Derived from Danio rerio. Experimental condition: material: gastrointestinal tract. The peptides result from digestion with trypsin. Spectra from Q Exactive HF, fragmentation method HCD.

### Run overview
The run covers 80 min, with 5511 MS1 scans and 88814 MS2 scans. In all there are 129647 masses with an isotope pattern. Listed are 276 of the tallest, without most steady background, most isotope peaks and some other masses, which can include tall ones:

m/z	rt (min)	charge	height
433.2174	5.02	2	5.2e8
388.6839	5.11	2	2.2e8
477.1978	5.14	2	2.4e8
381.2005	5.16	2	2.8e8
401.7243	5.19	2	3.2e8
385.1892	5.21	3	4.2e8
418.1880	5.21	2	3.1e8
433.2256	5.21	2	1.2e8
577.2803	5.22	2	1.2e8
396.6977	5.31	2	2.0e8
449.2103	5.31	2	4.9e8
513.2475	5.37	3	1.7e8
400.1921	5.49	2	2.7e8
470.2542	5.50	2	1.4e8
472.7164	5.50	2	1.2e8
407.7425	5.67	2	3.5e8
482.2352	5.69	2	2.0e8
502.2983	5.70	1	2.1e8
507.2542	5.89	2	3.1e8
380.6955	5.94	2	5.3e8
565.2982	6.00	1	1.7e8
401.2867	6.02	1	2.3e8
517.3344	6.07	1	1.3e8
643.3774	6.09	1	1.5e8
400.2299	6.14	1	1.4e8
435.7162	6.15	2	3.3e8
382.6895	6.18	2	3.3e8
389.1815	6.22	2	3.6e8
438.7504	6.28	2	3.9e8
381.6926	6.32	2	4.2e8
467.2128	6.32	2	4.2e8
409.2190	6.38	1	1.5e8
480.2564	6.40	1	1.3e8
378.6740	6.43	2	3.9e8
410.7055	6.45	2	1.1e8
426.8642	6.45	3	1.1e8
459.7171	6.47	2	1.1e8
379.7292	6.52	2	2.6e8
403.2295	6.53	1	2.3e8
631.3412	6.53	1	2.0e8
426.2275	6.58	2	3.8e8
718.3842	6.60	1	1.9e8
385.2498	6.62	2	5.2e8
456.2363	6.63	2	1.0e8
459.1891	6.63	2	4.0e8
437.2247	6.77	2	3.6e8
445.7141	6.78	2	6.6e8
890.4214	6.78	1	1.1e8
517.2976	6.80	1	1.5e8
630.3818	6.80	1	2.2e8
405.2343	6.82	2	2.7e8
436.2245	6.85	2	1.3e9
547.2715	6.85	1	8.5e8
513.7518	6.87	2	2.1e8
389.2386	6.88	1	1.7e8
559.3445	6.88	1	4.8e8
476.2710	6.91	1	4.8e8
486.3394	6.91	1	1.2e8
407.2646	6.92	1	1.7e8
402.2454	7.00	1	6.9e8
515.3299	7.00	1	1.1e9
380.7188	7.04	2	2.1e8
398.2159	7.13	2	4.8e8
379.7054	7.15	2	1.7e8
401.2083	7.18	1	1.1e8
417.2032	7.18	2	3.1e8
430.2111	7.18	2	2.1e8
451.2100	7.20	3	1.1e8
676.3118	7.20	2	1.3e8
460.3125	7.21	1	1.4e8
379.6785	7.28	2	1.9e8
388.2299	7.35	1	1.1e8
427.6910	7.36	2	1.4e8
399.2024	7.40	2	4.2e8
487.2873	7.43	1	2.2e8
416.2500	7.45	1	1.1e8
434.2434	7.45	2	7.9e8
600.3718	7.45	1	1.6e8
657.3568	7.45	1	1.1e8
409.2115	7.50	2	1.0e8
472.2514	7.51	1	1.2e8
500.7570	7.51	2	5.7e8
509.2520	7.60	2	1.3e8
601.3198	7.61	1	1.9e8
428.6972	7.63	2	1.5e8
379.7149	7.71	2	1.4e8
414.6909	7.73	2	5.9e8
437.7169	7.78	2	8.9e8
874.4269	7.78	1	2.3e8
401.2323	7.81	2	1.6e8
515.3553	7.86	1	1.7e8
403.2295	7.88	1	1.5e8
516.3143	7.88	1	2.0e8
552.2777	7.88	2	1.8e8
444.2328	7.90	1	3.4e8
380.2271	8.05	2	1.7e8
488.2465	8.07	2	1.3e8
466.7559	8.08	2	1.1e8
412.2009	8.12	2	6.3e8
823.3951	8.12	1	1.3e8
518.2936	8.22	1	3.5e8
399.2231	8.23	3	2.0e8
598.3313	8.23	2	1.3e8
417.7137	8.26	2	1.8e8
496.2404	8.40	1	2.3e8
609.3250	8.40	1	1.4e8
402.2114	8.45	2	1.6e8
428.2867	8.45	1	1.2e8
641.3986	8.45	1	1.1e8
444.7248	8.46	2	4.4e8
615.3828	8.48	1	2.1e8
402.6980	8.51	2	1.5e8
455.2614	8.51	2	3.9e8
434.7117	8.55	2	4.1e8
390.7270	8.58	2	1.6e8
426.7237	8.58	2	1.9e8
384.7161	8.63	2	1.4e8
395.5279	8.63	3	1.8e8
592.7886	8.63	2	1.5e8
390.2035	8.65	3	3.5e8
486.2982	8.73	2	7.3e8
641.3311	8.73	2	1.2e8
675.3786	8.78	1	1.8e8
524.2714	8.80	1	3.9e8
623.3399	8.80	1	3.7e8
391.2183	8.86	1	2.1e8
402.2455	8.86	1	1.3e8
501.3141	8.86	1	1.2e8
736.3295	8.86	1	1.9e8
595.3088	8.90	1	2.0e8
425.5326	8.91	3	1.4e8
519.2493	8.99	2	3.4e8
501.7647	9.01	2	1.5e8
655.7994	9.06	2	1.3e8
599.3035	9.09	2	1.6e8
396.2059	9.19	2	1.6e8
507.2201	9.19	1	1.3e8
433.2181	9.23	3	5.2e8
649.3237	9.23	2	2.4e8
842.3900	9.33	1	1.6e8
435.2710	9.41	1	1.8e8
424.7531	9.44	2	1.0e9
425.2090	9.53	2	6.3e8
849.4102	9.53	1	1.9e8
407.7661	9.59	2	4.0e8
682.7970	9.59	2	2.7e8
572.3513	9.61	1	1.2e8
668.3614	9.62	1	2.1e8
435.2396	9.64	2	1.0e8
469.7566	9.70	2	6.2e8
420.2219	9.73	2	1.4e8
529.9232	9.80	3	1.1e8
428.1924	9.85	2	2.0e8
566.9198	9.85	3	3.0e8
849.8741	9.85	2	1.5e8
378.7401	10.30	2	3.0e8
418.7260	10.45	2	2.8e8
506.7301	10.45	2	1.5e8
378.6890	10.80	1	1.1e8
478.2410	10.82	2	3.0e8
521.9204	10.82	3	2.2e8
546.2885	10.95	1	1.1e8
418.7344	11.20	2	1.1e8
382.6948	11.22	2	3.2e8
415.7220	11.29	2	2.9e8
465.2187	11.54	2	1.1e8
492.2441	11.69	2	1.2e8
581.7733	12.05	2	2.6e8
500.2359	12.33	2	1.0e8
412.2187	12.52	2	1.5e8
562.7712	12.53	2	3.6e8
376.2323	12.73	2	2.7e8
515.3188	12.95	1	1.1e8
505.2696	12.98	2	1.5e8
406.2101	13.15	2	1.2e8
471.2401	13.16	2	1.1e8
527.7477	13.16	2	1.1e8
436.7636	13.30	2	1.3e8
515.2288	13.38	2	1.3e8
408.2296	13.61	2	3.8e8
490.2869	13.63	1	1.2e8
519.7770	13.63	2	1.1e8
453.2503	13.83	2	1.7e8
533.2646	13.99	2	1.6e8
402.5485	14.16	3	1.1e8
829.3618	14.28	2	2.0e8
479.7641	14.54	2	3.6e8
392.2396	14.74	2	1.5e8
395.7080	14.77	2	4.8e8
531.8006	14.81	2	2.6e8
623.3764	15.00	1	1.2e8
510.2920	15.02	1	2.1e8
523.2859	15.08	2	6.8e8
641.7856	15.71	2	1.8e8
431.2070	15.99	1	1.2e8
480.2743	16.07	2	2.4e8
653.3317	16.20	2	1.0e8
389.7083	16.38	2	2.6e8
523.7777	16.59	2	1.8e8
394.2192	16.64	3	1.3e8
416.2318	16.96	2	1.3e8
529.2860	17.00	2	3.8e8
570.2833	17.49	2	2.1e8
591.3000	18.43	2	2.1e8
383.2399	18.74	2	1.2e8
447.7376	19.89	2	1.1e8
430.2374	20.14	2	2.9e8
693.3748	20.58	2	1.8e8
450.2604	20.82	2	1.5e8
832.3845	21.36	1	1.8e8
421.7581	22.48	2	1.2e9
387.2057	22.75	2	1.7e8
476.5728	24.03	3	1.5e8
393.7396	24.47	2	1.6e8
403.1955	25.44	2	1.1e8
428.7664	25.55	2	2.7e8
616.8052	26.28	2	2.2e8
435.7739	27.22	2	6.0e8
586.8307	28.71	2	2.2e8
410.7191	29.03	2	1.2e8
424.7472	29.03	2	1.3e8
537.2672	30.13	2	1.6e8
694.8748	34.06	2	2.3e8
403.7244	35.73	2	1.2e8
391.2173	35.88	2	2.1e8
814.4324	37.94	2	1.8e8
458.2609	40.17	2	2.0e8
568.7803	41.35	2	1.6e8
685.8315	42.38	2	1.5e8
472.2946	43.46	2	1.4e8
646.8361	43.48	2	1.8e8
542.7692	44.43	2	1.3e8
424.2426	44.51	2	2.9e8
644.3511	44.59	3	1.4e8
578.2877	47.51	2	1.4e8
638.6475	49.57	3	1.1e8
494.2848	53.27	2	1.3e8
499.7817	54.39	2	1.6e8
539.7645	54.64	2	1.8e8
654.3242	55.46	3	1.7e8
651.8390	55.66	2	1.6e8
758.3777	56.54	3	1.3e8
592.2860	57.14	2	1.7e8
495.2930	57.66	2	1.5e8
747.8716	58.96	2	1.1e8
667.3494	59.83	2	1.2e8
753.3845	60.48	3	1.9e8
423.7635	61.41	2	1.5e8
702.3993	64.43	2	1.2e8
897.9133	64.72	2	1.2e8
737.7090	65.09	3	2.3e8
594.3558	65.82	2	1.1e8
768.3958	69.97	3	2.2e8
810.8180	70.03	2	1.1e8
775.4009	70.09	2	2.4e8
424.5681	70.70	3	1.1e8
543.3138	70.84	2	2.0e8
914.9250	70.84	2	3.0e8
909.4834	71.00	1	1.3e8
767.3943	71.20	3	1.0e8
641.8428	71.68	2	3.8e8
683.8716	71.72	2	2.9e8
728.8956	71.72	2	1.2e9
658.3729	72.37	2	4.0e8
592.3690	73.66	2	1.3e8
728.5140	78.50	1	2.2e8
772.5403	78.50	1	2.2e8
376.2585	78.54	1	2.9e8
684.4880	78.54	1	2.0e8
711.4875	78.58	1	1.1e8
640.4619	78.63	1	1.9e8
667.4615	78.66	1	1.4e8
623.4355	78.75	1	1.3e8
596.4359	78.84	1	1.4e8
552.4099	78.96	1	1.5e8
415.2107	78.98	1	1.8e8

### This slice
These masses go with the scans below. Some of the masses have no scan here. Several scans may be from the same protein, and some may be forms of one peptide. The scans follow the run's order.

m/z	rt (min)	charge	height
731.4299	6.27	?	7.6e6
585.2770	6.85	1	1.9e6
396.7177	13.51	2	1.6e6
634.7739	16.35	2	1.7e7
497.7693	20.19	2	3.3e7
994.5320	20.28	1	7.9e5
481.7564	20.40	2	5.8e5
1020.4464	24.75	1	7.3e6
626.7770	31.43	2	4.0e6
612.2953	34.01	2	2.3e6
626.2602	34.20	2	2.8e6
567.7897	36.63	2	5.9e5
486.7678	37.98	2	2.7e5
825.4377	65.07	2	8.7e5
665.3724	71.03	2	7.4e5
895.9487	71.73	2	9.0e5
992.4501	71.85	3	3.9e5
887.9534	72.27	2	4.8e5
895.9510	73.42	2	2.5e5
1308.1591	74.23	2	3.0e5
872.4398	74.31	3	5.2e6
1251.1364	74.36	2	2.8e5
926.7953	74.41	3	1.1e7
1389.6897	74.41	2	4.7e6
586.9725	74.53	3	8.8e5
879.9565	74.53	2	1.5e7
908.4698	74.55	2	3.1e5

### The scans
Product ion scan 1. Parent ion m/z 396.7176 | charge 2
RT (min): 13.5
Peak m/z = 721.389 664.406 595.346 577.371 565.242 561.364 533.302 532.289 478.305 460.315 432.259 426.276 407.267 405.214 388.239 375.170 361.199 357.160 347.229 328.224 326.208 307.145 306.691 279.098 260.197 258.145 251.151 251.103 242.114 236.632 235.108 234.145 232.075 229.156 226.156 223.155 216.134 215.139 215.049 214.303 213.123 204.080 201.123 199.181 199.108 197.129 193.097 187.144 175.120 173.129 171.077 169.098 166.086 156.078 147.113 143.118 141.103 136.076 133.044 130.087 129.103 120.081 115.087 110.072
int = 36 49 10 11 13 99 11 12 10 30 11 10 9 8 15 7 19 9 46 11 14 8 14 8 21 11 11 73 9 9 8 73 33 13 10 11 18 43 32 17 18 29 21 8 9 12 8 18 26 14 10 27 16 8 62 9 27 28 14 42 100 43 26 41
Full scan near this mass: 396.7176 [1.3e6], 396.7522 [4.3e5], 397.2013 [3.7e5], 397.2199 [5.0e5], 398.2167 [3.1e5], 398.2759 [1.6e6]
Peak assignments: 147.113 -> y1 +K | 234.145 -> y2 +S | 347.229 -> y3 +L | 460.315 -> y4 +L | 561.364 -> y5 +T | 721.389 -> y6 +C[Carbamidomethyl] | 361.199 -> y6^2+ | 232.075 -> b2 +AC[Carbamidomethyl] | 129.103 -> y1-H2O | 130.087 -> y1-NH3 | 216.134 -> y2-H2O | 204.080 -> a2 | 328.224 -> int. TLL | 357.160 -> int. C[Carbamidomethyl]TL-H2O | 375.170 -> int. C[Carbamidomethyl]TL | 133.044 -> immonium C(cam)
Top hit: AC[Carbamidomethyl]TLLSK
Probability correct: 0.95
Other candidates: none
Protein: Golgi-specific brefeldin A-resistance guanine nucleotide exchange factor 1 isoform X1 (gbf1, A0AA54CV65)

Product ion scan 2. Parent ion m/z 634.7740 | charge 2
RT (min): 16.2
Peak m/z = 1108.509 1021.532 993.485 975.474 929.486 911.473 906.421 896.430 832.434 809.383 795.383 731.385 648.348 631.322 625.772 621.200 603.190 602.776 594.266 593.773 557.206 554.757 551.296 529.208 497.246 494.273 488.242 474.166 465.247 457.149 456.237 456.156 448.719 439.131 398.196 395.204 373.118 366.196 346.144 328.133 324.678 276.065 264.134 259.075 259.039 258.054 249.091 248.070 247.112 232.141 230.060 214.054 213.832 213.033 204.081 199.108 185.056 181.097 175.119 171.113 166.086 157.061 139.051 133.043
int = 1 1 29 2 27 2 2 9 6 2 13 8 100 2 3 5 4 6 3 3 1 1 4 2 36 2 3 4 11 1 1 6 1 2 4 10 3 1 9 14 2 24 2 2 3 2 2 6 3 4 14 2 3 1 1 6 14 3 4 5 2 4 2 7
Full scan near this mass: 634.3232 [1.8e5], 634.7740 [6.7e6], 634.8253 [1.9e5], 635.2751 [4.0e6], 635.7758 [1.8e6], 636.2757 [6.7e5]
Peak assignments: 175.119 -> y1 +R | 232.141 -> y2 +G | 395.204 -> y3 +Y | 494.273 -> y4 +V | 551.296 -> y5 +G | 648.348 -> y6 +P | 324.678 -> y6^2+ | 795.383 -> y7 +M[Oxidation] | 398.196 -> y7^2+ | 896.430 -> y8 +T | 448.719 -> y8^2+ | 993.485 -> y9 +P | 497.246 -> y9^2+ | 1108.509 -> y10 +D | 554.757 -> y10^2+ | 276.065 -> b2 +C[Carbamidomethyl]D | 373.118 -> b3 +P | 474.166 -> b4 +T | 621.200 -> b5 +M[Oxidation] | 631.322 -> y6-NH3 | 731.385 -> y7-CH4SO | 366.196 -> y7-CH4SO^2+ | 832.434 -> y8-CH4SO | 929.486 -> y9-CH4SO | 975.474 -> y9-H2O | 465.247 -> y9-CH4SO^2+ | 488.242 -> y9-H2O^2+ | 258.054 -> b2-H2O | 456.156 -> b4-H2O | 557.206 -> b5-CH4SO | 603.190 -> b5-H2O | 133.043 -> a1 | 248.070 -> a2 | 602.776 -> precursor-CH4SO^2+ | 625.772 -> precursor-H2O^2+ | 171.113 -> int. PT-CO | 181.097 -> int. PT-H2O | 199.108 -> int. PT | 249.091 -> int. TM[Oxidation] | 328.133 -> int. PTM[Oxidation]-H2O | 346.144 -> int. PTM[Oxidation]
Top hit: C[Carbamidomethyl]DPTM[Oxidation]PGVYGR
Probability correct: 0.99
Other candidates: none
Protein: chymotrypsin (ctrb.3, Q561U4)

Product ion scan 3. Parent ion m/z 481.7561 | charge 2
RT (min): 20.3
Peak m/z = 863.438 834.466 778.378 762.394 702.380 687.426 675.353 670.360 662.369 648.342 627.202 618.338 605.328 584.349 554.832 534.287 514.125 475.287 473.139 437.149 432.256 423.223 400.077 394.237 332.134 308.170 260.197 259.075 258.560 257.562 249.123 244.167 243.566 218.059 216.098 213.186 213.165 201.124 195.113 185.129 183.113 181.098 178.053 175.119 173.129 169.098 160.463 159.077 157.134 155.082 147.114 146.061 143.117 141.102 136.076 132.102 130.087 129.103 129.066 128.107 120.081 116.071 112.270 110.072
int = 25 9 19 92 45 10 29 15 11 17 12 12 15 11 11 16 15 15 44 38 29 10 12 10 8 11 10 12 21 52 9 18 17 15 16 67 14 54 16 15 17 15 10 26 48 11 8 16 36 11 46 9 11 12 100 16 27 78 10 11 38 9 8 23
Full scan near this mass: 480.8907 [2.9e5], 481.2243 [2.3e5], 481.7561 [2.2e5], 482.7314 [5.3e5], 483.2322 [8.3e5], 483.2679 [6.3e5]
Peak assignments: 175.119 -> y1 +R | 432.256 -> y4 +GVT | 618.338 -> y5 +W | 675.353 -> y6 +G | 762.394 -> y7 +S | 863.438 -> y8 +T | 201.124 -> b2 +VT | 423.223 -> y8-H2O^2+ | 183.113 -> b2-H2O | 173.129 -> a2
Top hit: VTSGWGVTR
Probability correct: 0.99
Other candidates: none
Protein: chymotrypsin (ctrb.3, Q561U4)

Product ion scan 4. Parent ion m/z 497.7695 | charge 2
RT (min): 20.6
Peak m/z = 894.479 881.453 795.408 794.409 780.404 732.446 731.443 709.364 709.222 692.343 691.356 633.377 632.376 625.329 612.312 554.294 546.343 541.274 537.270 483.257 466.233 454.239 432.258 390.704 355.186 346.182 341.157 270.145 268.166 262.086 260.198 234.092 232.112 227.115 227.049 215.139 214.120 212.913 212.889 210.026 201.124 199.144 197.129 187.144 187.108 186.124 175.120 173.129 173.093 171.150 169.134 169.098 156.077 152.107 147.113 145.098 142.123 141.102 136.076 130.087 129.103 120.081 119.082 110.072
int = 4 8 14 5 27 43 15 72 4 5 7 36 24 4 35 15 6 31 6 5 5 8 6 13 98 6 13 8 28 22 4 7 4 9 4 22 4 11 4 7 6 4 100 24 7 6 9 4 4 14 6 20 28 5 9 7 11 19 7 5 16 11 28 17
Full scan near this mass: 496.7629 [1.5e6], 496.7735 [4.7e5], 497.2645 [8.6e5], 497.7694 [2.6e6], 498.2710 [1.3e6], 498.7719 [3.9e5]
Peak assignments: 156.077 -> y1 +H | 227.115 -> y2 +A | 341.157 -> y3 +N | 454.239 -> y4 +L | 541.274 -> y5 +S | 612.312 -> y6 +A | 709.364 -> y7 +P | 355.186 -> y7^2+ | 780.404 -> y8 +A | 390.704 -> y8^2+ | 881.453 -> y9 +T | 215.139 -> b2 +LT | 691.356 -> y7-H2O | 692.343 -> y7-NH3 | 346.182 -> y7-H2O^2+ | 197.129 -> b2-H2O | 268.166 -> b3-H2O | 187.144 -> a2 | 141.102 -> int. AP-CO | 145.098 -> int. TA-CO | 169.098 -> int. AP | 173.093 -> int. TA | 173.129 -> int. SL-CO | 201.124 -> int. SL | 270.145 -> int. TAP | 483.257 -> int. PASLN | 554.294 -> int. PASLNA | 110.072 -> immonium H
Top hit: LTAPASLNAH
Probability correct: 0.99
Other candidates: none
Protein: chymotrypsin (ctrb.3, Q561U4)

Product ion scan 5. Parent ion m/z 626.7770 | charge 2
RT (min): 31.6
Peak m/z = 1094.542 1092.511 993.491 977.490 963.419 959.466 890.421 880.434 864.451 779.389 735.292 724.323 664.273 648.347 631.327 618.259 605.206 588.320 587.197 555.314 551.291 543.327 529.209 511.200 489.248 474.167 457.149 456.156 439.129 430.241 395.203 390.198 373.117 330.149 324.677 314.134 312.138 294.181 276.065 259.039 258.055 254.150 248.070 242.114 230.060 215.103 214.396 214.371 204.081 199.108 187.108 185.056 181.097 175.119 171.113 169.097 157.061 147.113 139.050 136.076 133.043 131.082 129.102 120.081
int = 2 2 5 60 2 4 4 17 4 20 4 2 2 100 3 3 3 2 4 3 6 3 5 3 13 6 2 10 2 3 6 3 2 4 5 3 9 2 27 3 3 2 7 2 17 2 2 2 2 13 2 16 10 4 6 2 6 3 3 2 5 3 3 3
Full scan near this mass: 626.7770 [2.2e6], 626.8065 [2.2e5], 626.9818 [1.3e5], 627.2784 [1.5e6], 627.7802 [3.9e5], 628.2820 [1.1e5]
Against scan 2, the neutral mass is about 15.99 Da lighter. Recurring here: that scan's b2, b3, b4, y1, y3, y5, y6 and y6^2+. Shifted by that mass, divided by the ion's charge: scan 2's b5 to 605.206, y7 to 779.389, y7^2+ to 390.198, y8 to 880.434, y9 to 977.490.
Peak assignments: 175.119 -> y1 +R | 395.203 -> y3 +YG | 551.291 -> y5 +GV | 648.347 -> y6 +P | 324.677 -> y6^2+ | 779.389 -> y7 +M | 390.198 -> y7^2+ | 880.434 -> y8 +T | 977.490 -> y9 +P | 489.248 -> y9^2+ | 1092.511 -> y10 +D | 276.065 -> b2 +C[Carbamidomethyl]D | 373.117 -> b3 +P | 474.167 -> b4 +T | 605.206 -> b5 +M | 631.327 -> y6-NH3 | 258.055 -> b2-H2O | 456.156 -> b4-H2O | 587.197 -> b5-H2O | 133.043 -> a1 | 248.070 -> a2 | 618.259 -> precursor-NH3^2+ | 171.113 -> int. PT-CO | 181.097 -> int. PT-H2O | 199.108 -> int. PT | 254.150 -> int. PGV | 312.138 -> int. PTM-H2O | 314.134 -> int. DPT | 330.149 -> int. PTM | 136.076 -> immonium Y
Top hit: C[Carbamidomethyl]DPTMPGVYGR
Probability correct: 0.99
Other candidates: none
Protein: chymotrypsin (ctrb.3, Q561U4)

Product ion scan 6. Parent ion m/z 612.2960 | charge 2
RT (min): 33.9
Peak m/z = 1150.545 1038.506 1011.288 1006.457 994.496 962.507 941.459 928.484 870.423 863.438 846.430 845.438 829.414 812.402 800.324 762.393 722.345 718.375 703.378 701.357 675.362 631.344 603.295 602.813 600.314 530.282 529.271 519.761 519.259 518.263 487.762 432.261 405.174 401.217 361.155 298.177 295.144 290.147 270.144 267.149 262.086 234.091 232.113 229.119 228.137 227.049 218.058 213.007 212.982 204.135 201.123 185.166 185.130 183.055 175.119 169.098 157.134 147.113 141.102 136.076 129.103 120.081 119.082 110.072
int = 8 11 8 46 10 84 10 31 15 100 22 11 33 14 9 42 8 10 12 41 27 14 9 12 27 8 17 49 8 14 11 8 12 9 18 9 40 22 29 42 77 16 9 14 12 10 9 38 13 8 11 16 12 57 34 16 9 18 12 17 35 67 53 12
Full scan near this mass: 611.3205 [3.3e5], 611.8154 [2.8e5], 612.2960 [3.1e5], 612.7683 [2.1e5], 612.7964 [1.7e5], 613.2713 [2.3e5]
Against scan 3, this peptide measures about 261.08 Da heavier. The peaks in common include that scan's y1, y4, y6, y7 and y8.
Peak assignments: 175.119 -> y1 +R | 432.261 -> y4 +GVT | 675.362 -> y6 +GW | 762.393 -> y7 +S | 863.438 -> y8 +T | 962.507 -> y9 +V | 262.086 -> b2 +TC[Carbamidomethyl] | 361.155 -> b3 +V | 234.091 -> a2 | 603.295 -> precursor-H2O^2+
Top hit: TC[Carbamidomethyl]VTSGWGVTR
Probability correct: 0.99
Other candidates: none
Protein: chymotrypsin (ctrb.3, Q561U4)

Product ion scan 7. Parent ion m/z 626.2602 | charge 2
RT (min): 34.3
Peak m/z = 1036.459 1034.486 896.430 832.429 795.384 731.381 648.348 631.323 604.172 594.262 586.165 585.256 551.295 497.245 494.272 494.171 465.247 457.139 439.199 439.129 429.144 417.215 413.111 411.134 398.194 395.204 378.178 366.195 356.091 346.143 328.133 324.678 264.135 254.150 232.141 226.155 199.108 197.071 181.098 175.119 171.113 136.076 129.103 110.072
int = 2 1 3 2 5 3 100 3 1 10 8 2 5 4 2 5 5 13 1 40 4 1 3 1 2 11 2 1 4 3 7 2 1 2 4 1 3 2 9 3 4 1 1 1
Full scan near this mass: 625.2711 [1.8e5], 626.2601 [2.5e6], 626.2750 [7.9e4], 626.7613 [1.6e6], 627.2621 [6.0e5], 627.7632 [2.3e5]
Compared with scan 2, this peptide measures about 17.03 Da lighter. Recurring here: scan 2's y4, y5, y6, y6^2+, y7, y7^2+, y8 and y9^2+. Shifted by that mass: that scan's b3 to 356.091, b4 to 457.139, b5 to 604.172.
Peak assignments: 175.119 -> y1 +R | 232.141 -> y2 +G | 395.204 -> y3 +Y | 494.272 -> y4 +V | 551.295 -> y5 +G | 648.348 -> y6 +P | 324.678 -> y6^2+ | 795.384 -> y7 +M[Oxidation] | 398.194 -> y7^2+ | 896.430 -> y8 +T | 497.245 -> y9^2+ +P | 356.091 -> b3 +C[Pyro-carbamidomethyl]DP | 457.139 -> b4 +T | 604.172 -> b5 +M[Oxidation] | 378.178 -> y3-NH3 | 631.323 -> y6-NH3 | 731.381 -> y7-CH4SO | 366.195 -> y7-CH4SO^2+ | 832.429 -> y8-CH4SO | 465.247 -> y9-CH4SO^2+ | 439.129 -> b4-H2O | 586.165 -> b5-H2O | 429.144 -> a4 | 594.262 -> precursor-CH4SO^2+ | 171.113 -> int. PT-CO | 181.098 -> int. PT-H2O | 199.108 -> int. PT | 254.150 -> int. PGV | 328.133 -> int. PTM[Oxidation]-H2O | 346.143 -> int. PTM[Oxidation] | 417.215 -> int. PGVY | 136.076 -> immonium Y
Top hit: C[Pyro-carbamidomethyl]DPTM[Oxidation]PGVYGR
Probability correct: 0.75
Other candidates: none
Protein: chymotrypsin (ctrb.3, Q561U4), if the peptide is right

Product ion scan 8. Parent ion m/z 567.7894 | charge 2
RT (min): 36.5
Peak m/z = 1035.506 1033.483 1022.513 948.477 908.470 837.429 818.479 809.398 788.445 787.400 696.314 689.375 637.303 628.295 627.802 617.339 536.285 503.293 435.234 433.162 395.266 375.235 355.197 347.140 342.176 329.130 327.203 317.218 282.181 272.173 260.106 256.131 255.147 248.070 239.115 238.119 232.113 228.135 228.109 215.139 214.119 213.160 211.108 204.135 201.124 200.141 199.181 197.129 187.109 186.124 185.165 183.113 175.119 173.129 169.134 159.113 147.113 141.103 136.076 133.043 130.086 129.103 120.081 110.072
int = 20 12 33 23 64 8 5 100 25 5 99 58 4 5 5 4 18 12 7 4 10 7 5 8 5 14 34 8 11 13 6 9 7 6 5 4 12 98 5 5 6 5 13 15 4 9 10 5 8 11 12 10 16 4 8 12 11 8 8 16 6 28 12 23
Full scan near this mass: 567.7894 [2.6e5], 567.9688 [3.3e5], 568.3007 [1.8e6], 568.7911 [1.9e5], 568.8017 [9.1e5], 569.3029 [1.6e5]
Peak assignments: 175.119 -> y1 +R | 375.235 -> y3 +TV | 503.293 -> y4 +Q | 689.375 -> y5 +W | 788.445 -> y6 +V | 948.477 -> y7 +C[Carbamidomethyl] | 1035.506 -> y8 +S | 187.109 -> b2 +VS | 347.140 -> b3 +C[Carbamidomethyl] | 329.130 -> b3-H2O | 159.113 -> a2 | 133.043 -> immonium C(cam)
Top hit: VSC[Carbamidomethyl]VWQTVR
Probability correct: 0.99
Other candidates: none
Protein: Golgi-specific brefeldin A-resistance guanine nucleotide exchange factor 1 isoform X1 (gbf1, A0AA54CV65)

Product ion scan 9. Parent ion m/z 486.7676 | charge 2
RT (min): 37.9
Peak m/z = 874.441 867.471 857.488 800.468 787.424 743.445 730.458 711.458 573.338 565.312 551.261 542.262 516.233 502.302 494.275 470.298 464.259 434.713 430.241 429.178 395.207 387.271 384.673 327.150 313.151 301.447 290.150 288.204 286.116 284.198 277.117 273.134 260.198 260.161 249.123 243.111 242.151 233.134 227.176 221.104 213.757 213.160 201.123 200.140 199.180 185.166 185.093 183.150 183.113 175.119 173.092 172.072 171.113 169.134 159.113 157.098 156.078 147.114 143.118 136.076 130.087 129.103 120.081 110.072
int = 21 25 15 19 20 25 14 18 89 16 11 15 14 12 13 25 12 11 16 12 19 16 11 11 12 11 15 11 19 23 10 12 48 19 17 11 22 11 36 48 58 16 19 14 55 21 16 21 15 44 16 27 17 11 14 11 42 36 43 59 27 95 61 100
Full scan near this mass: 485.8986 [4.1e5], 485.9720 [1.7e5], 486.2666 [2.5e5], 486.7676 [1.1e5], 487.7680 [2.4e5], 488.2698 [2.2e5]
Peak assignments: 175.119 -> y1 +R | 288.204 -> y2 +L | 387.271 -> y3 +V | 502.302 -> y4 +D | 573.338 -> y5 +A | 743.445 -> y7 +GI | 800.468 -> y8 +G | 857.488 -> y9 +G | 172.072 -> b2 +NG | 286.116 -> b4 +GG
Top hit: NGGGIADVLR via the M+1 peak
Probability correct: 0.99
Other candidates: none
Protein: Inositol 1,4,5-trisphosphate receptor (itpr2, A0A8M9PQQ3)

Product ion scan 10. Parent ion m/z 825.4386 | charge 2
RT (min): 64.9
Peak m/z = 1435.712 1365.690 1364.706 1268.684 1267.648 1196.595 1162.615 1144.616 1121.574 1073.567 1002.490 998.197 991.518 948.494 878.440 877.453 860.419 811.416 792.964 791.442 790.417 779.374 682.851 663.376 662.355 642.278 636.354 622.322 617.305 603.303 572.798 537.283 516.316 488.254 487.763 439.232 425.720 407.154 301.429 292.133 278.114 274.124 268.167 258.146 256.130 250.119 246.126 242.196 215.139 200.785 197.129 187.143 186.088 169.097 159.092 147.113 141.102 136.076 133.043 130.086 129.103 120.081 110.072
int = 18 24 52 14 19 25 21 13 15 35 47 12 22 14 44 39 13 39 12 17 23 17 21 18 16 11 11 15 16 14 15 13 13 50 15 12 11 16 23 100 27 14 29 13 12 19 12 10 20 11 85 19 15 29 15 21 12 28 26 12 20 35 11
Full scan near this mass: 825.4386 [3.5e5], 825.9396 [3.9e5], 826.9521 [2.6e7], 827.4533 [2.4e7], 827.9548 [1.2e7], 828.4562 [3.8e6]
Relative to scan 4, this peptide measures about 655.34 Da heavier. Shared peaks include scan 4's b2. Shifted by that mass, divided by the ion's charge: that scan's y1 to 811.416 (y7 here), y5 to 1196.595 (y11 here), y6 to 1267.648 (y12 here), y7 to 1364.706 (y13 here), y7^2+ to 682.851 (y13^2+ here).
Peak assignments: 292.133 -> y2 +C[Carbamidomethyl]L | 488.254 -> y4 +PV | 811.416 -> y7 +HVS | 1196.595 -> y11 | 1267.648 -> y12 +A | 1364.706 -> y13 +P | 682.851 -> y13^2+ | 1435.712 -> y14 +A | 215.139 -> b2 +LT | 1162.615 -> b12 | 274.124 -> y2-H2O | 197.129 -> b2-H2O | 268.167 -> b3-H2O | 1144.616 -> b12-H2O | 572.798 -> b12-H2O^2+ | 187.143 -> a2 | 256.130 -> int. PAS | 110.072 -> immonium H | 133.043 -> immonium C(cam)
Top hit: LTAPASLNAHVSPVC[Carbamidomethyl]L
Probability correct: 0.90
Other candidates: none
Protein: chymotrypsin (ctrb.3, Q561U4)

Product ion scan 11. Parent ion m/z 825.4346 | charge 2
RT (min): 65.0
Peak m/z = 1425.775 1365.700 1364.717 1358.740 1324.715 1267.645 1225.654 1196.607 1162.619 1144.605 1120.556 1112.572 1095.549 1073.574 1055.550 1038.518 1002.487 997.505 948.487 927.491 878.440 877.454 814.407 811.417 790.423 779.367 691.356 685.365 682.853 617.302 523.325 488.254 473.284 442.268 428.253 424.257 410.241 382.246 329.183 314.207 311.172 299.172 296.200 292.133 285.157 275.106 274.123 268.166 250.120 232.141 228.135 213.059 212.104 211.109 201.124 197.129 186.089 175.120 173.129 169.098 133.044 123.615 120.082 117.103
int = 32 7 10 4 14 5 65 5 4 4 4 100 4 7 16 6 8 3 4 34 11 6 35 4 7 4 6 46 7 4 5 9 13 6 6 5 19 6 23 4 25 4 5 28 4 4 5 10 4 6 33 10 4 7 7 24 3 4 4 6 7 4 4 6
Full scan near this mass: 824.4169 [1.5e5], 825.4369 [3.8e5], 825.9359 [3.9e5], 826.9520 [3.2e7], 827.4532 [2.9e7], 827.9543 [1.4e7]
Same precursor as scan 10 and at about the same time. The peaks in common include scan 10's b12, y2, y4, y7, y11, y12 and y13^2+.
Peak assignments: 292.133 -> y2 +C[Carbamidomethyl]L | 488.254 -> y4 +PV | 811.417 -> y7 +HVS | 1196.607 -> y11 | 1267.645 -> y12 +A | 682.853 -> y13^2+ +P | 1162.619 -> b12 | 1358.740 -> b14 +PV | 274.123 -> y2-H2O | 197.129 -> b2-H2O | 268.166 -> b3-H2O | 1144.605 -> b12-H2O | 133.044 -> immonium C(cam)
Top hit: LTAPASLNAHVSPVC[Carbamidomethyl]L
Probability correct: 0.90
Other candidates: none
Protein: chymotrypsin (ctrb.3, Q561U4)

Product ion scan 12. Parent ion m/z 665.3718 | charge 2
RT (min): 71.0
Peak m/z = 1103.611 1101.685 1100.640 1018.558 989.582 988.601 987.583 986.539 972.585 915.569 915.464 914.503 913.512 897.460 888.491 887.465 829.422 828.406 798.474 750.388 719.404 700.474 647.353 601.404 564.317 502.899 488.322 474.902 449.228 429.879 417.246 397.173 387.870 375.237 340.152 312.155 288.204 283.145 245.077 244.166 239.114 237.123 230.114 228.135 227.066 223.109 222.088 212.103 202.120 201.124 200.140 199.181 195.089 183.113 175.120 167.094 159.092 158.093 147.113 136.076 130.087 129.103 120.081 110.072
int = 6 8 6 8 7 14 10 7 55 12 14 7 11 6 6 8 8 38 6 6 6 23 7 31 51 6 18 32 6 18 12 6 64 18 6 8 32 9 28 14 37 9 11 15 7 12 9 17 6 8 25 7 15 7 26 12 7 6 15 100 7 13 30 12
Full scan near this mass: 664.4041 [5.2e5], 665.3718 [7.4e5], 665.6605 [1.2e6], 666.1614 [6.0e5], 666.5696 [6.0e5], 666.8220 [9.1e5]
Peak assignments: 175.120 -> y1 +R | 288.204 -> y2 +L | 375.237 -> y3 +S | 488.322 -> y4 +L | 601.404 -> y5 +L | 700.474 -> y6 +V | 915.569 -> y8 +SQ | 972.585 -> y9 +G | 245.077 -> b2 +ED | 158.093 -> y1-NH3 | 227.066 -> b2-H2O | 340.152 -> b3-H2O | 397.173 -> b4-H2O
Top hit: EDIGSQVLLSLR
Probability correct: 0.99
Other candidates: none
Protein: Golgi-specific brefeldin A-resistance guanine nucleotide exchange factor 1 isoform X1 (gbf1, A0AA54CV65)

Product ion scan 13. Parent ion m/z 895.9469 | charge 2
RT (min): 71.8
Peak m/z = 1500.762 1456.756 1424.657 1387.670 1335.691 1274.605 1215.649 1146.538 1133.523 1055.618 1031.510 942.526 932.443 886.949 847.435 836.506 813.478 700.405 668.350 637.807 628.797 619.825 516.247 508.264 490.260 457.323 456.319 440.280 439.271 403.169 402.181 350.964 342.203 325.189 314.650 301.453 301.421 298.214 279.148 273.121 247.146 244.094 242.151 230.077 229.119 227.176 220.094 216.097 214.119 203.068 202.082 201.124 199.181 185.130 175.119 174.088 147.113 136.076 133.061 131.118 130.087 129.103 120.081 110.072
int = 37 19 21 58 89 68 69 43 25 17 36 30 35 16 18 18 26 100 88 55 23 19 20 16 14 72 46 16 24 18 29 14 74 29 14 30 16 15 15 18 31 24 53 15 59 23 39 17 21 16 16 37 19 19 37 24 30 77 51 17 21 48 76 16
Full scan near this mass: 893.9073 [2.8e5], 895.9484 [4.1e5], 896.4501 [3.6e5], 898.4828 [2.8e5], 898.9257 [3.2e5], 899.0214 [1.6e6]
Peak assignments: 133.061 -> y1 +N | 220.094 -> y2 +S | 201.124 -> b2 +VT | 932.443 -> b7 | 1031.510 -> b8 +V | 1146.538 -> b9 +D | 1274.605 -> b10 +Q | 637.807 -> b10^2+ | 1387.670 -> b11 +I | 1500.762 -> b12 +L | 202.082 -> y2-H2O | 203.068 -> y2-NH3 | 273.121 -> y3-H2O | 628.797 -> b10-H2O^2+ | 886.949 -> precursor-H2O^2+ | 298.214 -> int. ILA
Top hit: VTELRDW[Dioxidation]VDQILASN
Probability correct: 0.85
Other candidates: none
Protein: chymotrypsin (ctrb.3, Q561U4)

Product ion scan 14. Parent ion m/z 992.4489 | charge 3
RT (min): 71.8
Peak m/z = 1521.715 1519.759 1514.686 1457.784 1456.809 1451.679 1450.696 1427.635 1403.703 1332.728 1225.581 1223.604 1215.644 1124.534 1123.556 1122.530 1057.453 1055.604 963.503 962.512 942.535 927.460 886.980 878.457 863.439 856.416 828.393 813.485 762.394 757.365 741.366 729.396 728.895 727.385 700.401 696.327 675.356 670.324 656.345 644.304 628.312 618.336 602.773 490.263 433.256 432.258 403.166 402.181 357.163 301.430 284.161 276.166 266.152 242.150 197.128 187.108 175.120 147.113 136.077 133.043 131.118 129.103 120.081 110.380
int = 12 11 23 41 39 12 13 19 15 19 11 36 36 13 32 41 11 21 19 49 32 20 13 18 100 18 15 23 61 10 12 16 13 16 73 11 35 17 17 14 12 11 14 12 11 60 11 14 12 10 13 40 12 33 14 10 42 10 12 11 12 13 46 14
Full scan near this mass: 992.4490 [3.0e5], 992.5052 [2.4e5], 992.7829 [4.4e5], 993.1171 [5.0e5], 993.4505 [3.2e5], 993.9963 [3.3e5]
Compared with scan 6, this peptide measures about 1751.75 Da heavier. The peaks in common include scan 6's y1, y4, y6, y7, y8 and y9.
Peak assignments: 175.120 -> y1 +R | 276.166 -> y2 +T | 432.258 -> y4 +GV | 618.336 -> y5 +W | 675.356 -> y6 +G | 762.394 -> y7 +S | 863.439 -> y8 +T | 962.512 -> y9 +V | 1122.530 -> y10 +C[Carbamidomethyl] | 1223.604 -> y11 +T | 1427.635 -> y13 +GM[Oxidation] | 1514.686 -> y14 +S | 187.108 -> b2 +VS | 284.161 -> b3 +P | 656.345 -> b6 +VC[Carbamidomethyl]L | 727.385 -> b7 +A | 856.416 -> b8 +E | 927.460 -> b9 +A | 1521.715 -> y15-CH4SO | 266.152 -> b3-H2O | 197.128 -> int. PV | 357.163 -> int. PVC[Carbamidomethyl] | 670.324 -> int. PVC[Carbamidomethyl]LAE | 120.081 -> immonium F | 133.043 -> immonium C(cam)
Top hit: VSPVC[Carbamidomethyl]LAEASDNFASGM[Oxidation]TC[Carbamidomethyl]VTSGWGVTR
Probability correct: 0.99
Other candidates: none
Protein: chymotrypsin (ctrb.3, Q561U4)

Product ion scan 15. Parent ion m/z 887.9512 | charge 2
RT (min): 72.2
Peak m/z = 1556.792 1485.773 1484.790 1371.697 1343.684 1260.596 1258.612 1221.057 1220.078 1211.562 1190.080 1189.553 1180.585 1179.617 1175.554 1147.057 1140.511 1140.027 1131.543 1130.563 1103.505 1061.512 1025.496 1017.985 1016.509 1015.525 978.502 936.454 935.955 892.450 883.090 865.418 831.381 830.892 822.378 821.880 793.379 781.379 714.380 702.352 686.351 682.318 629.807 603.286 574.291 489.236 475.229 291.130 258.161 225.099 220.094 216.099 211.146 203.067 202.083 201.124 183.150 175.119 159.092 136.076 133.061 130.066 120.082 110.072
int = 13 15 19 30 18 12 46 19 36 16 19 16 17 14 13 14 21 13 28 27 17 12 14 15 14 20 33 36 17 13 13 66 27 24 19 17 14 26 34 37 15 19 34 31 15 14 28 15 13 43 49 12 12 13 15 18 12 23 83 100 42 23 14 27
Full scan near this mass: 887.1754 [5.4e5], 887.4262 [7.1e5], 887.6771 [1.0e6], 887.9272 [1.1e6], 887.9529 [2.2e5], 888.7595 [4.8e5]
Relative to scan 13, the neutral mass is about 15.99 Da lighter. The peaks in common include that scan's b2, y1 and y2. Moved by the same mass, divided by the ion's charge: scan 13's b8 to 1015.525, b10 to 1258.612, b10^2+ to 629.807, b11 to 1371.697, b12 to 1484.790.
Peak assignments: 133.061 -> y1 +N | 220.094 -> y2 +S | 291.130 -> y3 +A | 201.124 -> b2 +VT | 714.380 -> b6 | 1015.525 -> b8 +W[Oxidation]V | 1258.612 -> b10 +DQ | 629.807 -> b10^2+ | 1371.697 -> b11 +I | 686.351 -> b11^2+ | 1484.790 -> b12 +L | 202.083 -> y2-H2O | 203.067 -> y2-NH3 | 159.092 -> immonium W
Top hit: VTELRDW[Oxidation]VDQILASN
Probability correct: 0.75
Other candidates: none
Protein: chymotrypsin (ctrb.3, Q561U4), if the peptide is right

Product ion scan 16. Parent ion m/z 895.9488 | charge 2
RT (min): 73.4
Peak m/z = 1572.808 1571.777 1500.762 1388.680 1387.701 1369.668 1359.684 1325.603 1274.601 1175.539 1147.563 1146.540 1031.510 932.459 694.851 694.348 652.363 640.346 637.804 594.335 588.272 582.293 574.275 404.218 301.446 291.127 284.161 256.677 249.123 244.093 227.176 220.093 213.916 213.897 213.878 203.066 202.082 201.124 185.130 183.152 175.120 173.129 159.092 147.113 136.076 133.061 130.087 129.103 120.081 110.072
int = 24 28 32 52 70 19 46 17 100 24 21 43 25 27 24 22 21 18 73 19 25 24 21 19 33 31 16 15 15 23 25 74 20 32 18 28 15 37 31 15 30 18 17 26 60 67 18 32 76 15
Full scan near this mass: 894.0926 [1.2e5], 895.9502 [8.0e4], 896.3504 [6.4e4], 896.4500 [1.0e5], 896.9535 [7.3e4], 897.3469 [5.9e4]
Same precursor as scan 13, but 2 min later. Recurring here: scan 13's b7, b8, b9, b10, b10^2+, b12, y1 and y2.
Peak assignments: 133.061 -> y1 +N | 220.093 -> y2 +S | 291.127 -> y3 +A | 404.218 -> y4 +L | 201.124 -> b2 +VT | 932.459 -> b7 | 1031.510 -> b8 +V | 1146.540 -> b9 +D | 1274.601 -> b10 +Q | 637.804 -> b10^2+ | 1387.701 -> b11 +I | 694.348 -> b11^2+ | 1500.762 -> b12 +L | 1571.777 -> b13 +A | 202.082 -> y2-H2O | 203.066 -> y2-NH3 | 1175.539 -> y10-NH3 | 1369.668 -> b11-H2O | 173.129 -> a2 | 1359.684 -> a11 | 185.130 -> int. LA | 227.176 -> int. IL | 244.093 -> int. DQ | 159.092 -> immonium W | 694.851 -> b11^2+ M+1
Top hit: VTELRDW[Dioxidation]VDQILASN
Probability correct: 0.85
Other candidates: none
Protein: chymotrypsin (ctrb.3, Q561U4)

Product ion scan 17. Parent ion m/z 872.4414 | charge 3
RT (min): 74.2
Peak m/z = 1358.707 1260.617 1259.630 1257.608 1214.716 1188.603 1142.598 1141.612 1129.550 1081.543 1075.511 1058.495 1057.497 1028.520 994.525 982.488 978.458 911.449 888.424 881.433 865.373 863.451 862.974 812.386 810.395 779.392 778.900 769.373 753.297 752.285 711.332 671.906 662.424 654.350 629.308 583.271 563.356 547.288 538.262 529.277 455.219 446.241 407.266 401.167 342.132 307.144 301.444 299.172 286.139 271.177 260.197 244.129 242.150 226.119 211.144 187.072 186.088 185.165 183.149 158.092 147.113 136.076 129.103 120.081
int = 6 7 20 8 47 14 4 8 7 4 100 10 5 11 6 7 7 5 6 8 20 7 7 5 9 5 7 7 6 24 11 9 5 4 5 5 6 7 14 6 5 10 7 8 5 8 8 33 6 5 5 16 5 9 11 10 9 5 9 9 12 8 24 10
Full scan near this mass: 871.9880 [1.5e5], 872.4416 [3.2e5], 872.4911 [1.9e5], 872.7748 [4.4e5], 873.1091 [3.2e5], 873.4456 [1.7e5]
Peak assignments: 147.113 -> y1 +K | 307.144 -> y2 +C[Carbamidomethyl] | 752.285 -> y6 | 865.373 -> y7 +L | 978.458 -> y8 +L | 1075.511 -> y9 +P | 538.262 -> y9^2+ | 1188.603 -> y10 +L | 1259.630 -> y11 +A | 1358.707 -> y12 +V | 186.088 -> b2 +NA | 299.172 -> b3 +L | 446.241 -> b4 +F | 547.288 -> b5 +T | 1129.550 -> b10 | 1257.608 -> b11 +Q | 129.103 -> y1-H2O | 1057.497 -> y9-H2O | 1058.495 -> y9-NH3 | 529.277 -> b5-H2O | 158.092 -> a2 | 271.177 -> a3 | 183.149 -> int. LP-CO | 211.144 -> int. LP | 242.150 -> int. LQ | 342.132 -> int. PDE | 583.271 -> int. PDELQ | 654.350 -> int. PLLSNE | 711.332 -> int. PDELQQ | 120.081 -> immonium F
Top hit: NALFTPDELQQVALPLLSNEDC[Carbamidomethyl]K
Probability correct: 0.99
Other candidates: none
Protein: chymotrypsin (ctrb.3, Q561U4)

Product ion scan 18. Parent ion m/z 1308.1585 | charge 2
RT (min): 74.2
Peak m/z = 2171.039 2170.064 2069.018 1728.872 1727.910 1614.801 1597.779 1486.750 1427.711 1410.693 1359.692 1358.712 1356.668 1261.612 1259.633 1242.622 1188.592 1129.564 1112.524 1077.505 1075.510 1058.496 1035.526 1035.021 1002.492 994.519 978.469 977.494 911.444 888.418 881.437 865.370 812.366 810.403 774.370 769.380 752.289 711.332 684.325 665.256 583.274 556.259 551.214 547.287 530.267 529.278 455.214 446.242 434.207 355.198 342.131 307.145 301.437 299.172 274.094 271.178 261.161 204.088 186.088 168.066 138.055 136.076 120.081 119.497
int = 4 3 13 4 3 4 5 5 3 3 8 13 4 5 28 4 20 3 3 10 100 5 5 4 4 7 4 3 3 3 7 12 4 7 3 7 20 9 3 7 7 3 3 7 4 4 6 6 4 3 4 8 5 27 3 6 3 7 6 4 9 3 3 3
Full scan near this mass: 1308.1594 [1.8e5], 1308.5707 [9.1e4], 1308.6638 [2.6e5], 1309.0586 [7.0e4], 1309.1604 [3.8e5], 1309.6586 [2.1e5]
The same neutral mass as scan 17, at another charge and at about the same time. Shared peaks include that scan's y2, y6, y7, y8, y9, y10, y11 and y12.
Peak assignments: 307.145 -> y2 +C[Carbamidomethyl]K | 551.214 -> y4 +ED | 665.256 -> y5 +N | 752.289 -> y6 +S | 865.370 -> y7 +L | 978.469 -> y8 +L | 1075.510 -> y9 +P | 1188.592 -> y10 +L | 1259.633 -> y11 +A | 1358.712 -> y12 +V | 1486.750 -> y13 +Q | 1614.801 -> y14 +Q | 1727.910 -> y15 +L | 2069.018 -> y18 +PDE | 1035.021 -> y18^2+ | 2170.064 -> y19 +T | 186.088 -> b2 +NA | 299.172 -> b3 +L | 446.242 -> b4 +F | 547.287 -> b5 +T | 888.418 -> b8 +PDE | 1129.564 -> b10 +LQ | 1356.668 -> b12 +QV | 1427.711 -> b13 +A | 1058.496 -> y9-NH3 | 1242.622 -> y11-NH3 | 1597.779 -> y14-NH3 | 977.494 -> y17-H2O^2+ | 529.278 -> b5-H2O | 530.267 -> b5-NH3 | 1112.524 -> b10-NH3 | 1410.693 -> b13-NH3 | 271.178 -> a3 | 261.161 -> int. LF | 342.131 -> int. PDE | 455.214 -> int. PDEL | 583.274 -> int. PDELQ | 711.332 -> int. PDELQQ | 120.081 -> immonium F | 1035.526 -> y18^2+ M+1
Top hit: NALFTPDELQQVALPLLSNEDC[Carbamidomethyl]K
Probability correct: 0.99
Other candidates: none
Protein: chymotrypsin (ctrb.3, Q561U4)

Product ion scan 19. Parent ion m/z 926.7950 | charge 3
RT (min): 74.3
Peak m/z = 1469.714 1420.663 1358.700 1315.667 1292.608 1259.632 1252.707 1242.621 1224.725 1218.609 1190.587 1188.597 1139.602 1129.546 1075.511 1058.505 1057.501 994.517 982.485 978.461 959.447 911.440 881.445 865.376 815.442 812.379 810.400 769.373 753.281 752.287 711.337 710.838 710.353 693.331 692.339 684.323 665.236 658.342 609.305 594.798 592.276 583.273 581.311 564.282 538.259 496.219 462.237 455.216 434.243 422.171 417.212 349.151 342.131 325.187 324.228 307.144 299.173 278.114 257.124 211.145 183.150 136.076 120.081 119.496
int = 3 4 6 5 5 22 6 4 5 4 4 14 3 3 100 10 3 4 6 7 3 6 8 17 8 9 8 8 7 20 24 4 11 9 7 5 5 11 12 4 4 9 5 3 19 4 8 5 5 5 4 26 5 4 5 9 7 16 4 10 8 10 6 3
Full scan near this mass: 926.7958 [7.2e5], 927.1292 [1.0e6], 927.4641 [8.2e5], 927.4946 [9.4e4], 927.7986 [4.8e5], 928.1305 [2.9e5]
Against scan 18, this peptide measures about 163.06 Da heavier. Recurring here: that scan's y2, y6, y7, y8, y9, y10, y11 and y12. Shifted by that mass: scan 18's b2 to 349.151 (b3 here), b3 to 462.237 (b4 here), b4 to 609.305 (b5 here), b5 to 710.353 (b6 here), b10 to 1292.608 (b11 here).
Peak assignments: 307.144 -> y2 +C[Carbamidomethyl]K | 422.171 -> y3 +D | 752.287 -> y6 +SNE | 865.376 -> y7 +L | 978.461 -> y8 +L | 1075.511 -> y9 +P | 538.259 -> y9^2+ | 1188.597 -> y10 +L | 594.798 -> y10^2+ | 1259.632 -> y11 +A | 1358.700 -> y12 +V | 278.114 -> b2 +YN | 349.151 -> b3 +A | 462.237 -> b4 +L | 609.305 -> b5 +F | 710.353 -> b6 +T | 1292.608 -> b11 | 1420.663 -> b12 +Q | 1057.501 -> y9-H2O | 592.276 -> b5-NH3 | 692.339 -> b6-H2O | 693.331 -> b6-NH3 | 434.243 -> a4 | 581.311 -> a5 | 183.150 -> int. LP-CO | 211.145 -> int. LP | 257.124 -> int. QQ | 299.173 -> int. NAL | 324.228 -> int. LPL | 342.131 -> int. PDE | 455.216 -> int. PDEL | 583.273 -> int. PDELQ | 711.337 -> int. PDELQQ | 120.081 -> immonium F | 136.076 -> immonium Y
Top hit: YNALFTPDELQQVALPLLSNEDC[Carbamidomethyl]K
Probability correct: 0.99
Other candidates: none
Protein: chymotrypsin (ctrb.3, Q561U4)

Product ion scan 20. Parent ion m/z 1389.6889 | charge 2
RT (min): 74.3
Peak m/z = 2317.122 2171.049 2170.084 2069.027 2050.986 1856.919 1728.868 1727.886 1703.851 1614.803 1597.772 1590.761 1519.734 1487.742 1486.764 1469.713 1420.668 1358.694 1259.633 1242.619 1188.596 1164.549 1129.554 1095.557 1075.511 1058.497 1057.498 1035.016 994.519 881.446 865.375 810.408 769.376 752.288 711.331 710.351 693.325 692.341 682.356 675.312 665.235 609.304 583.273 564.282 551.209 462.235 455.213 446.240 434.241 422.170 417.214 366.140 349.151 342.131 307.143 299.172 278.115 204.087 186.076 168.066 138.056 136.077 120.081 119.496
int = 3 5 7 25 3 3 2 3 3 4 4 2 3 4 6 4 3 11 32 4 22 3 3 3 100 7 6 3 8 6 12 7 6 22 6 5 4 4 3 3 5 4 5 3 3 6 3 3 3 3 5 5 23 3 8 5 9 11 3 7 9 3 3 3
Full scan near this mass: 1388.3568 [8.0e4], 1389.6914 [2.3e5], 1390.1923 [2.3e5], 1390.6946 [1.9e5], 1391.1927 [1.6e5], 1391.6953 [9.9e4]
The same neutral mass as scan 19, at another charge and at about the same time. The peaks in common include that scan's y2, y3, y6, y7, y9, y10, y11 and y12.
Peak assignments: 307.143 -> y2 +C[Carbamidomethyl]K | 422.170 -> y3 +D | 551.209 -> y4 +E | 752.288 -> y6 +SN | 865.375 -> y7 +L | 1075.511 -> y9 +PL | 1188.596 -> y10 +L | 1259.633 -> y11 +A | 1358.694 -> y12 +V | 1486.764 -> y13 +Q | 1614.803 -> y14 +Q | 1727.886 -> y15 +L | 1856.919 -> y16 +E | 2069.027 -> y18 +PD | 1035.016 -> y18^2+ | 2170.084 -> y19 +T | 2317.122 -> y20 +F | 278.115 -> b2 +YN | 349.151 -> b3 +A | 462.235 -> b4 +L | 609.304 -> b5 +F | 710.351 -> b6 +T | 1164.549 -> b10 | 1420.668 -> b12 +QQ | 1519.734 -> b13 +V | 1590.761 -> b14 +A | 1703.851 -> b15 +L | 1057.498 -> y9-H2O | 1058.497 -> y9-NH3 | 1242.619 -> y11-NH3 | 1469.713 -> y13-NH3 | 1597.772 -> y14-NH3 | 2050.986 -> y18-H2O | 692.341 -> b6-H2O | 693.325 -> b6-NH3 | 434.241 -> a4 | 682.356 -> a6 | 299.172 -> int. NAL | 342.131 -> int. PDE | 446.240 -> int. NALF | 455.213 -> int. PDEL | 583.273 -> int. PDELQ | 711.331 -> int. PDELQQ | 120.081 -> immonium F | 136.077 -> immonium Y
Top hit: YNALFTPDELQQVALPLLSNEDC[Carbamidomethyl]K
Probability correct: 0.99
Other candidates: none
Protein: chymotrypsin (ctrb.3, Q561U4)

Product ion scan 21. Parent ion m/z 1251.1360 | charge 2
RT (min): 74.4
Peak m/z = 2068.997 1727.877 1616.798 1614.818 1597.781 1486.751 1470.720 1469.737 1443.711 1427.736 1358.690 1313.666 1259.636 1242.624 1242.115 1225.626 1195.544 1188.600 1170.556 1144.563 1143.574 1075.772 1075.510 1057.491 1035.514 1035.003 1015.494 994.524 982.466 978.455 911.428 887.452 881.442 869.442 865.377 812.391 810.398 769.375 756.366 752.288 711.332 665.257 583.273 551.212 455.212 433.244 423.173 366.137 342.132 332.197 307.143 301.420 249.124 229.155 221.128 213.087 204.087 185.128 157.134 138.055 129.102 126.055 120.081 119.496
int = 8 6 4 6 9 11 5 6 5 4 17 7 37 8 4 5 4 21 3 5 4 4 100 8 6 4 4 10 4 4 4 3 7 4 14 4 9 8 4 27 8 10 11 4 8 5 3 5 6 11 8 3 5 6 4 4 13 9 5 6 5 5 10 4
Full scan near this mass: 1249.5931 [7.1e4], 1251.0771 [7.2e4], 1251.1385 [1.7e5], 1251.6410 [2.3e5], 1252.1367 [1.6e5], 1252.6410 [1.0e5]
Against scan 17, the neutral mass is about 114.04 Da lighter. Shared peaks include scan 17's y2, y6, y7, y8, y9, y10, y11 and y12. Shifted by that mass: that scan's b3 to 185.128 (b2 here), b4 to 332.197 (b3 here), b5 to 433.244 (b4 here), b10 to 1015.494 (b9 here), b11 to 1143.574 (b10 here).
Peak assignments: 307.143 -> y2 +C[Carbamidomethyl]K | 551.212 -> y4 +ED | 665.257 -> y5 +N | 752.288 -> y6 +S | 865.377 -> y7 +L | 978.455 -> y8 +L | 1075.510 -> y9 +P | 1188.600 -> y10 +L | 1259.636 -> y11 +A | 1358.690 -> y12 +V | 1486.751 -> y13 +Q | 1614.818 -> y14 +Q | 1727.877 -> y15 +L | 2068.997 -> y18 +PDE | 1035.003 -> y18^2+ | 185.128 -> b2 +AL | 332.197 -> b3 +F | 433.244 -> b4 +T | 887.452 -> b8 | 1015.494 -> b9 +Q | 1143.574 -> b10 +Q | 1242.624 -> b11 +V | 1313.666 -> b12 +A | 129.102 -> y1-H2O | 1057.491 -> y9-H2O | 1469.737 -> y13-NH3 | 1597.781 -> y14-NH3 | 756.366 -> b7-H2O | 869.442 -> b8-H2O | 1225.626 -> b11-NH3 | 157.134 -> a2 | 1242.115 -> precursor-H2O^2+ | 213.087 -> int. PD | 221.128 -> int. FT-CO | 249.124 -> int. FT | 342.132 -> int. PDE | 455.212 -> int. PDEL | 583.273 -> int. PDELQ | 711.332 -> int. PDELQQ | 120.081 -> immonium F
Top hit: ALFTPDELQQVALPLLSNEDC[Carbamidomethyl]K
Probability correct: 0.99
Other candidates: none
Protein: chymotrypsin (ctrb.3, Q561U4)

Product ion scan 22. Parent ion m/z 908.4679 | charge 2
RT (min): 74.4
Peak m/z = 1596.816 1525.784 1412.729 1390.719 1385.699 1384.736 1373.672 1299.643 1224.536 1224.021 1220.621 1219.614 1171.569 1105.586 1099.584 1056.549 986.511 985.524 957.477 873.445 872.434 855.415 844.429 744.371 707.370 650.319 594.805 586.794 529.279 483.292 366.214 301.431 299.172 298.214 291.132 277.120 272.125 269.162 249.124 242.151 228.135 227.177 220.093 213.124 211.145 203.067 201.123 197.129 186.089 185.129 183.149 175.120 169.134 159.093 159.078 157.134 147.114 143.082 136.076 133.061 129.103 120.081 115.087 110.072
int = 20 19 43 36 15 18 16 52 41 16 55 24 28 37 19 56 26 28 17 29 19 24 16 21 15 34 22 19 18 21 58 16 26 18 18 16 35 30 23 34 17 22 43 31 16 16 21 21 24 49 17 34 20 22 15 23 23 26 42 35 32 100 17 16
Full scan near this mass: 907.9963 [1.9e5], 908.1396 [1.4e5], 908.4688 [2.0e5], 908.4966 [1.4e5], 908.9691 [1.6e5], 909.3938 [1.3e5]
Compared with scan 16, the neutral mass is about 25.04 Da heavier. Recurring here: scan 16's b2, y1, y2 and y3. Moved by the same mass, divided by the ion's charge: that scan's b7 to 957.477, b8 to 1056.549, b9 to 1171.569, b10 to 1299.643, b10^2+ to 650.319.
Peak assignments: 133.061 -> y1 +N | 220.093 -> y2 +S | 291.132 -> y3 +A | 1373.672 -> y11 | 201.123 -> b2 +VT | 957.477 -> b7 | 1056.549 -> b8 +V | 1171.569 -> b9 +D | 1299.643 -> b10 +Q | 650.319 -> b10^2+ | 1412.729 -> b11 +I | 1525.784 -> b12 +L | 1596.816 -> b13 +A | 203.067 -> y2-NH3 | 298.214 -> int. ILA | 159.093 -> immonium W
Top hit: VTELRD[Carbamidomethyl]WVDQILASN
Probability correct: 0.55
Other candidates: VTE[Carbamidomethyl]LRDWVDQILASN 0.15
Protein: chymotrypsin (ctrb.3, Q561U4), if the peptide is right

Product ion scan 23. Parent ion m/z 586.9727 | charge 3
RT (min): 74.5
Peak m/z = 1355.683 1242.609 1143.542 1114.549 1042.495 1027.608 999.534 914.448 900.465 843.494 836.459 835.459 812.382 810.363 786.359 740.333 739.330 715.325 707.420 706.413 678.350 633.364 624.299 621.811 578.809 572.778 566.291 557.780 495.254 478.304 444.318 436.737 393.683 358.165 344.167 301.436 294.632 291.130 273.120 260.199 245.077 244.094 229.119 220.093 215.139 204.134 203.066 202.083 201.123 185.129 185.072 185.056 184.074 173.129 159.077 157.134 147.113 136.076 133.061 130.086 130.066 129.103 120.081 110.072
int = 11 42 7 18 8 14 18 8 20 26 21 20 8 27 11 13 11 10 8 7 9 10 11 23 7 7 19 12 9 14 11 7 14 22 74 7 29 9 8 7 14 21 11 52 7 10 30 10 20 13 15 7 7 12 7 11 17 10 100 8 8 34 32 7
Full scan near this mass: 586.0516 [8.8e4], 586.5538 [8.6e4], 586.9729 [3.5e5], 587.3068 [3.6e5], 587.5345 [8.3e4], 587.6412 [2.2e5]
Relative to scan 13, the neutral mass is about 31.98 Da lighter. The peaks in common include scan 13's b2, y1 and y2. Shifted by that mass, divided by the ion's charge: scan 13's b7 to 900.465, b8 to 999.534, b9 to 1114.549, b10 to 1242.609, b10^2+ to 621.811.
Peak assignments: 133.061 -> y1 +N | 220.093 -> y2 +S | 291.130 -> y3 +A | 201.123 -> b2 +VT | 900.465 -> b7 | 999.534 -> b8 +V | 1114.549 -> b9 +D | 557.780 -> b9^2+ | 1242.609 -> b10 +Q | 621.811 -> b10^2+ | 1355.683 -> b11 +I | 678.350 -> b11^2+ | 202.083 -> y2-H2O | 203.066 -> y2-NH3 | 273.120 -> y3-H2O | 1143.542 -> y10-NH3 | 173.129 -> a2
Top hit: VTELRDWVDQILASN
Probability correct: 0.99
Other candidates: none
Protein: chymotrypsin (ctrb.3, Q561U4)

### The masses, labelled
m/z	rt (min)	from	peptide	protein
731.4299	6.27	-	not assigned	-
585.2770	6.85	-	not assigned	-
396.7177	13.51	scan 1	AC[Carbamidomethyl]TLLSK	gbf1
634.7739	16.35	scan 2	C[Carbamidomethyl]DPTM[Oxidation]PGVYGR	ctrb.3
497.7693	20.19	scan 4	LTAPASLNAH	ctrb.3
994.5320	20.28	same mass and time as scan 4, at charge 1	LTAPASLNAH	ctrb.3
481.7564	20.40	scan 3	VTSGWGVTR	ctrb.3
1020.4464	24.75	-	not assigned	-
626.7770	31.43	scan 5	C[Carbamidomethyl]DPTMPGVYGR	ctrb.3
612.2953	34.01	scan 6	TC[Carbamidomethyl]VTSGWGVTR	ctrb.3
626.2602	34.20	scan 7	C[Pyro-carbamidomethyl]DPTM[Oxidation]PGVYGR (uncertain)	ctrb.3, if the peptide is right
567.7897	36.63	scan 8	VSC[Carbamidomethyl]VWQTVR	gbf1
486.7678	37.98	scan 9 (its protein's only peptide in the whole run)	NGGGIADVLR via the M+1 peak	itpr2 (rests on one peptide)
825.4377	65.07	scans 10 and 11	LTAPASLNAHVSPVC[Carbamidomethyl]L	ctrb.3
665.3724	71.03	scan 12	EDIGSQVLLSLR	gbf1
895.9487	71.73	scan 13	VTELRDW[Dioxidation]VDQILASN	ctrb.3
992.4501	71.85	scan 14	VSPVC[Carbamidomethyl]LAEASDNFASGM[Oxidation]TC[Carbamidomethyl]VTSGWGVTR	ctrb.3
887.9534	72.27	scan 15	VTELRDW[Oxidation]VDQILASN (uncertain)	ctrb.3, if the peptide is right
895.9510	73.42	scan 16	VTELRDW[Dioxidation]VDQILASN	ctrb.3
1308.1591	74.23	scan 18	NALFTPDELQQVALPLLSNEDC[Carbamidomethyl]K	ctrb.3
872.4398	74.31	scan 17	NALFTPDELQQVALPLLSNEDC[Carbamidomethyl]K	ctrb.3
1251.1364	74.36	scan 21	ALFTPDELQQVALPLLSNEDC[Carbamidomethyl]K	ctrb.3
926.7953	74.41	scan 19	YNALFTPDELQQVALPLLSNEDC[Carbamidomethyl]K	ctrb.3
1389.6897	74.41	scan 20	YNALFTPDELQQVALPLLSNEDC[Carbamidomethyl]K	ctrb.3
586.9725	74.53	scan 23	VTELRDWVDQILASN	ctrb.3
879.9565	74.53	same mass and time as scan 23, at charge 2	VTELRDWVDQILASN	ctrb.3
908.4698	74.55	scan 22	VTELRD[Carbamidomethyl]WVDQILASN (uncertain)	ctrb.3, if the peptide is right

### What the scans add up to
- Scans 1, 8 and 12: 3 peptides of Golgi-specific brefeldin A-resistance guanine nucleotide exchange factor 1 isoform X1 (gbf1, A0AA54CV65). These scans cover residues 1179-1187, 1222-1233 and 1625-1631 of its 1862 residues.
- Scans 2, 3, 4, 5, 6, 10, 11, 13, 14, 16, 17, 18, 19, 20, 21 and 23: 10 peptides of chymotrypsin (ctrb.3, Q561U4). These scans cover residues 128-189 and 240-265 of its 265 residues. Scans 7, 15 and 22 may belong here too.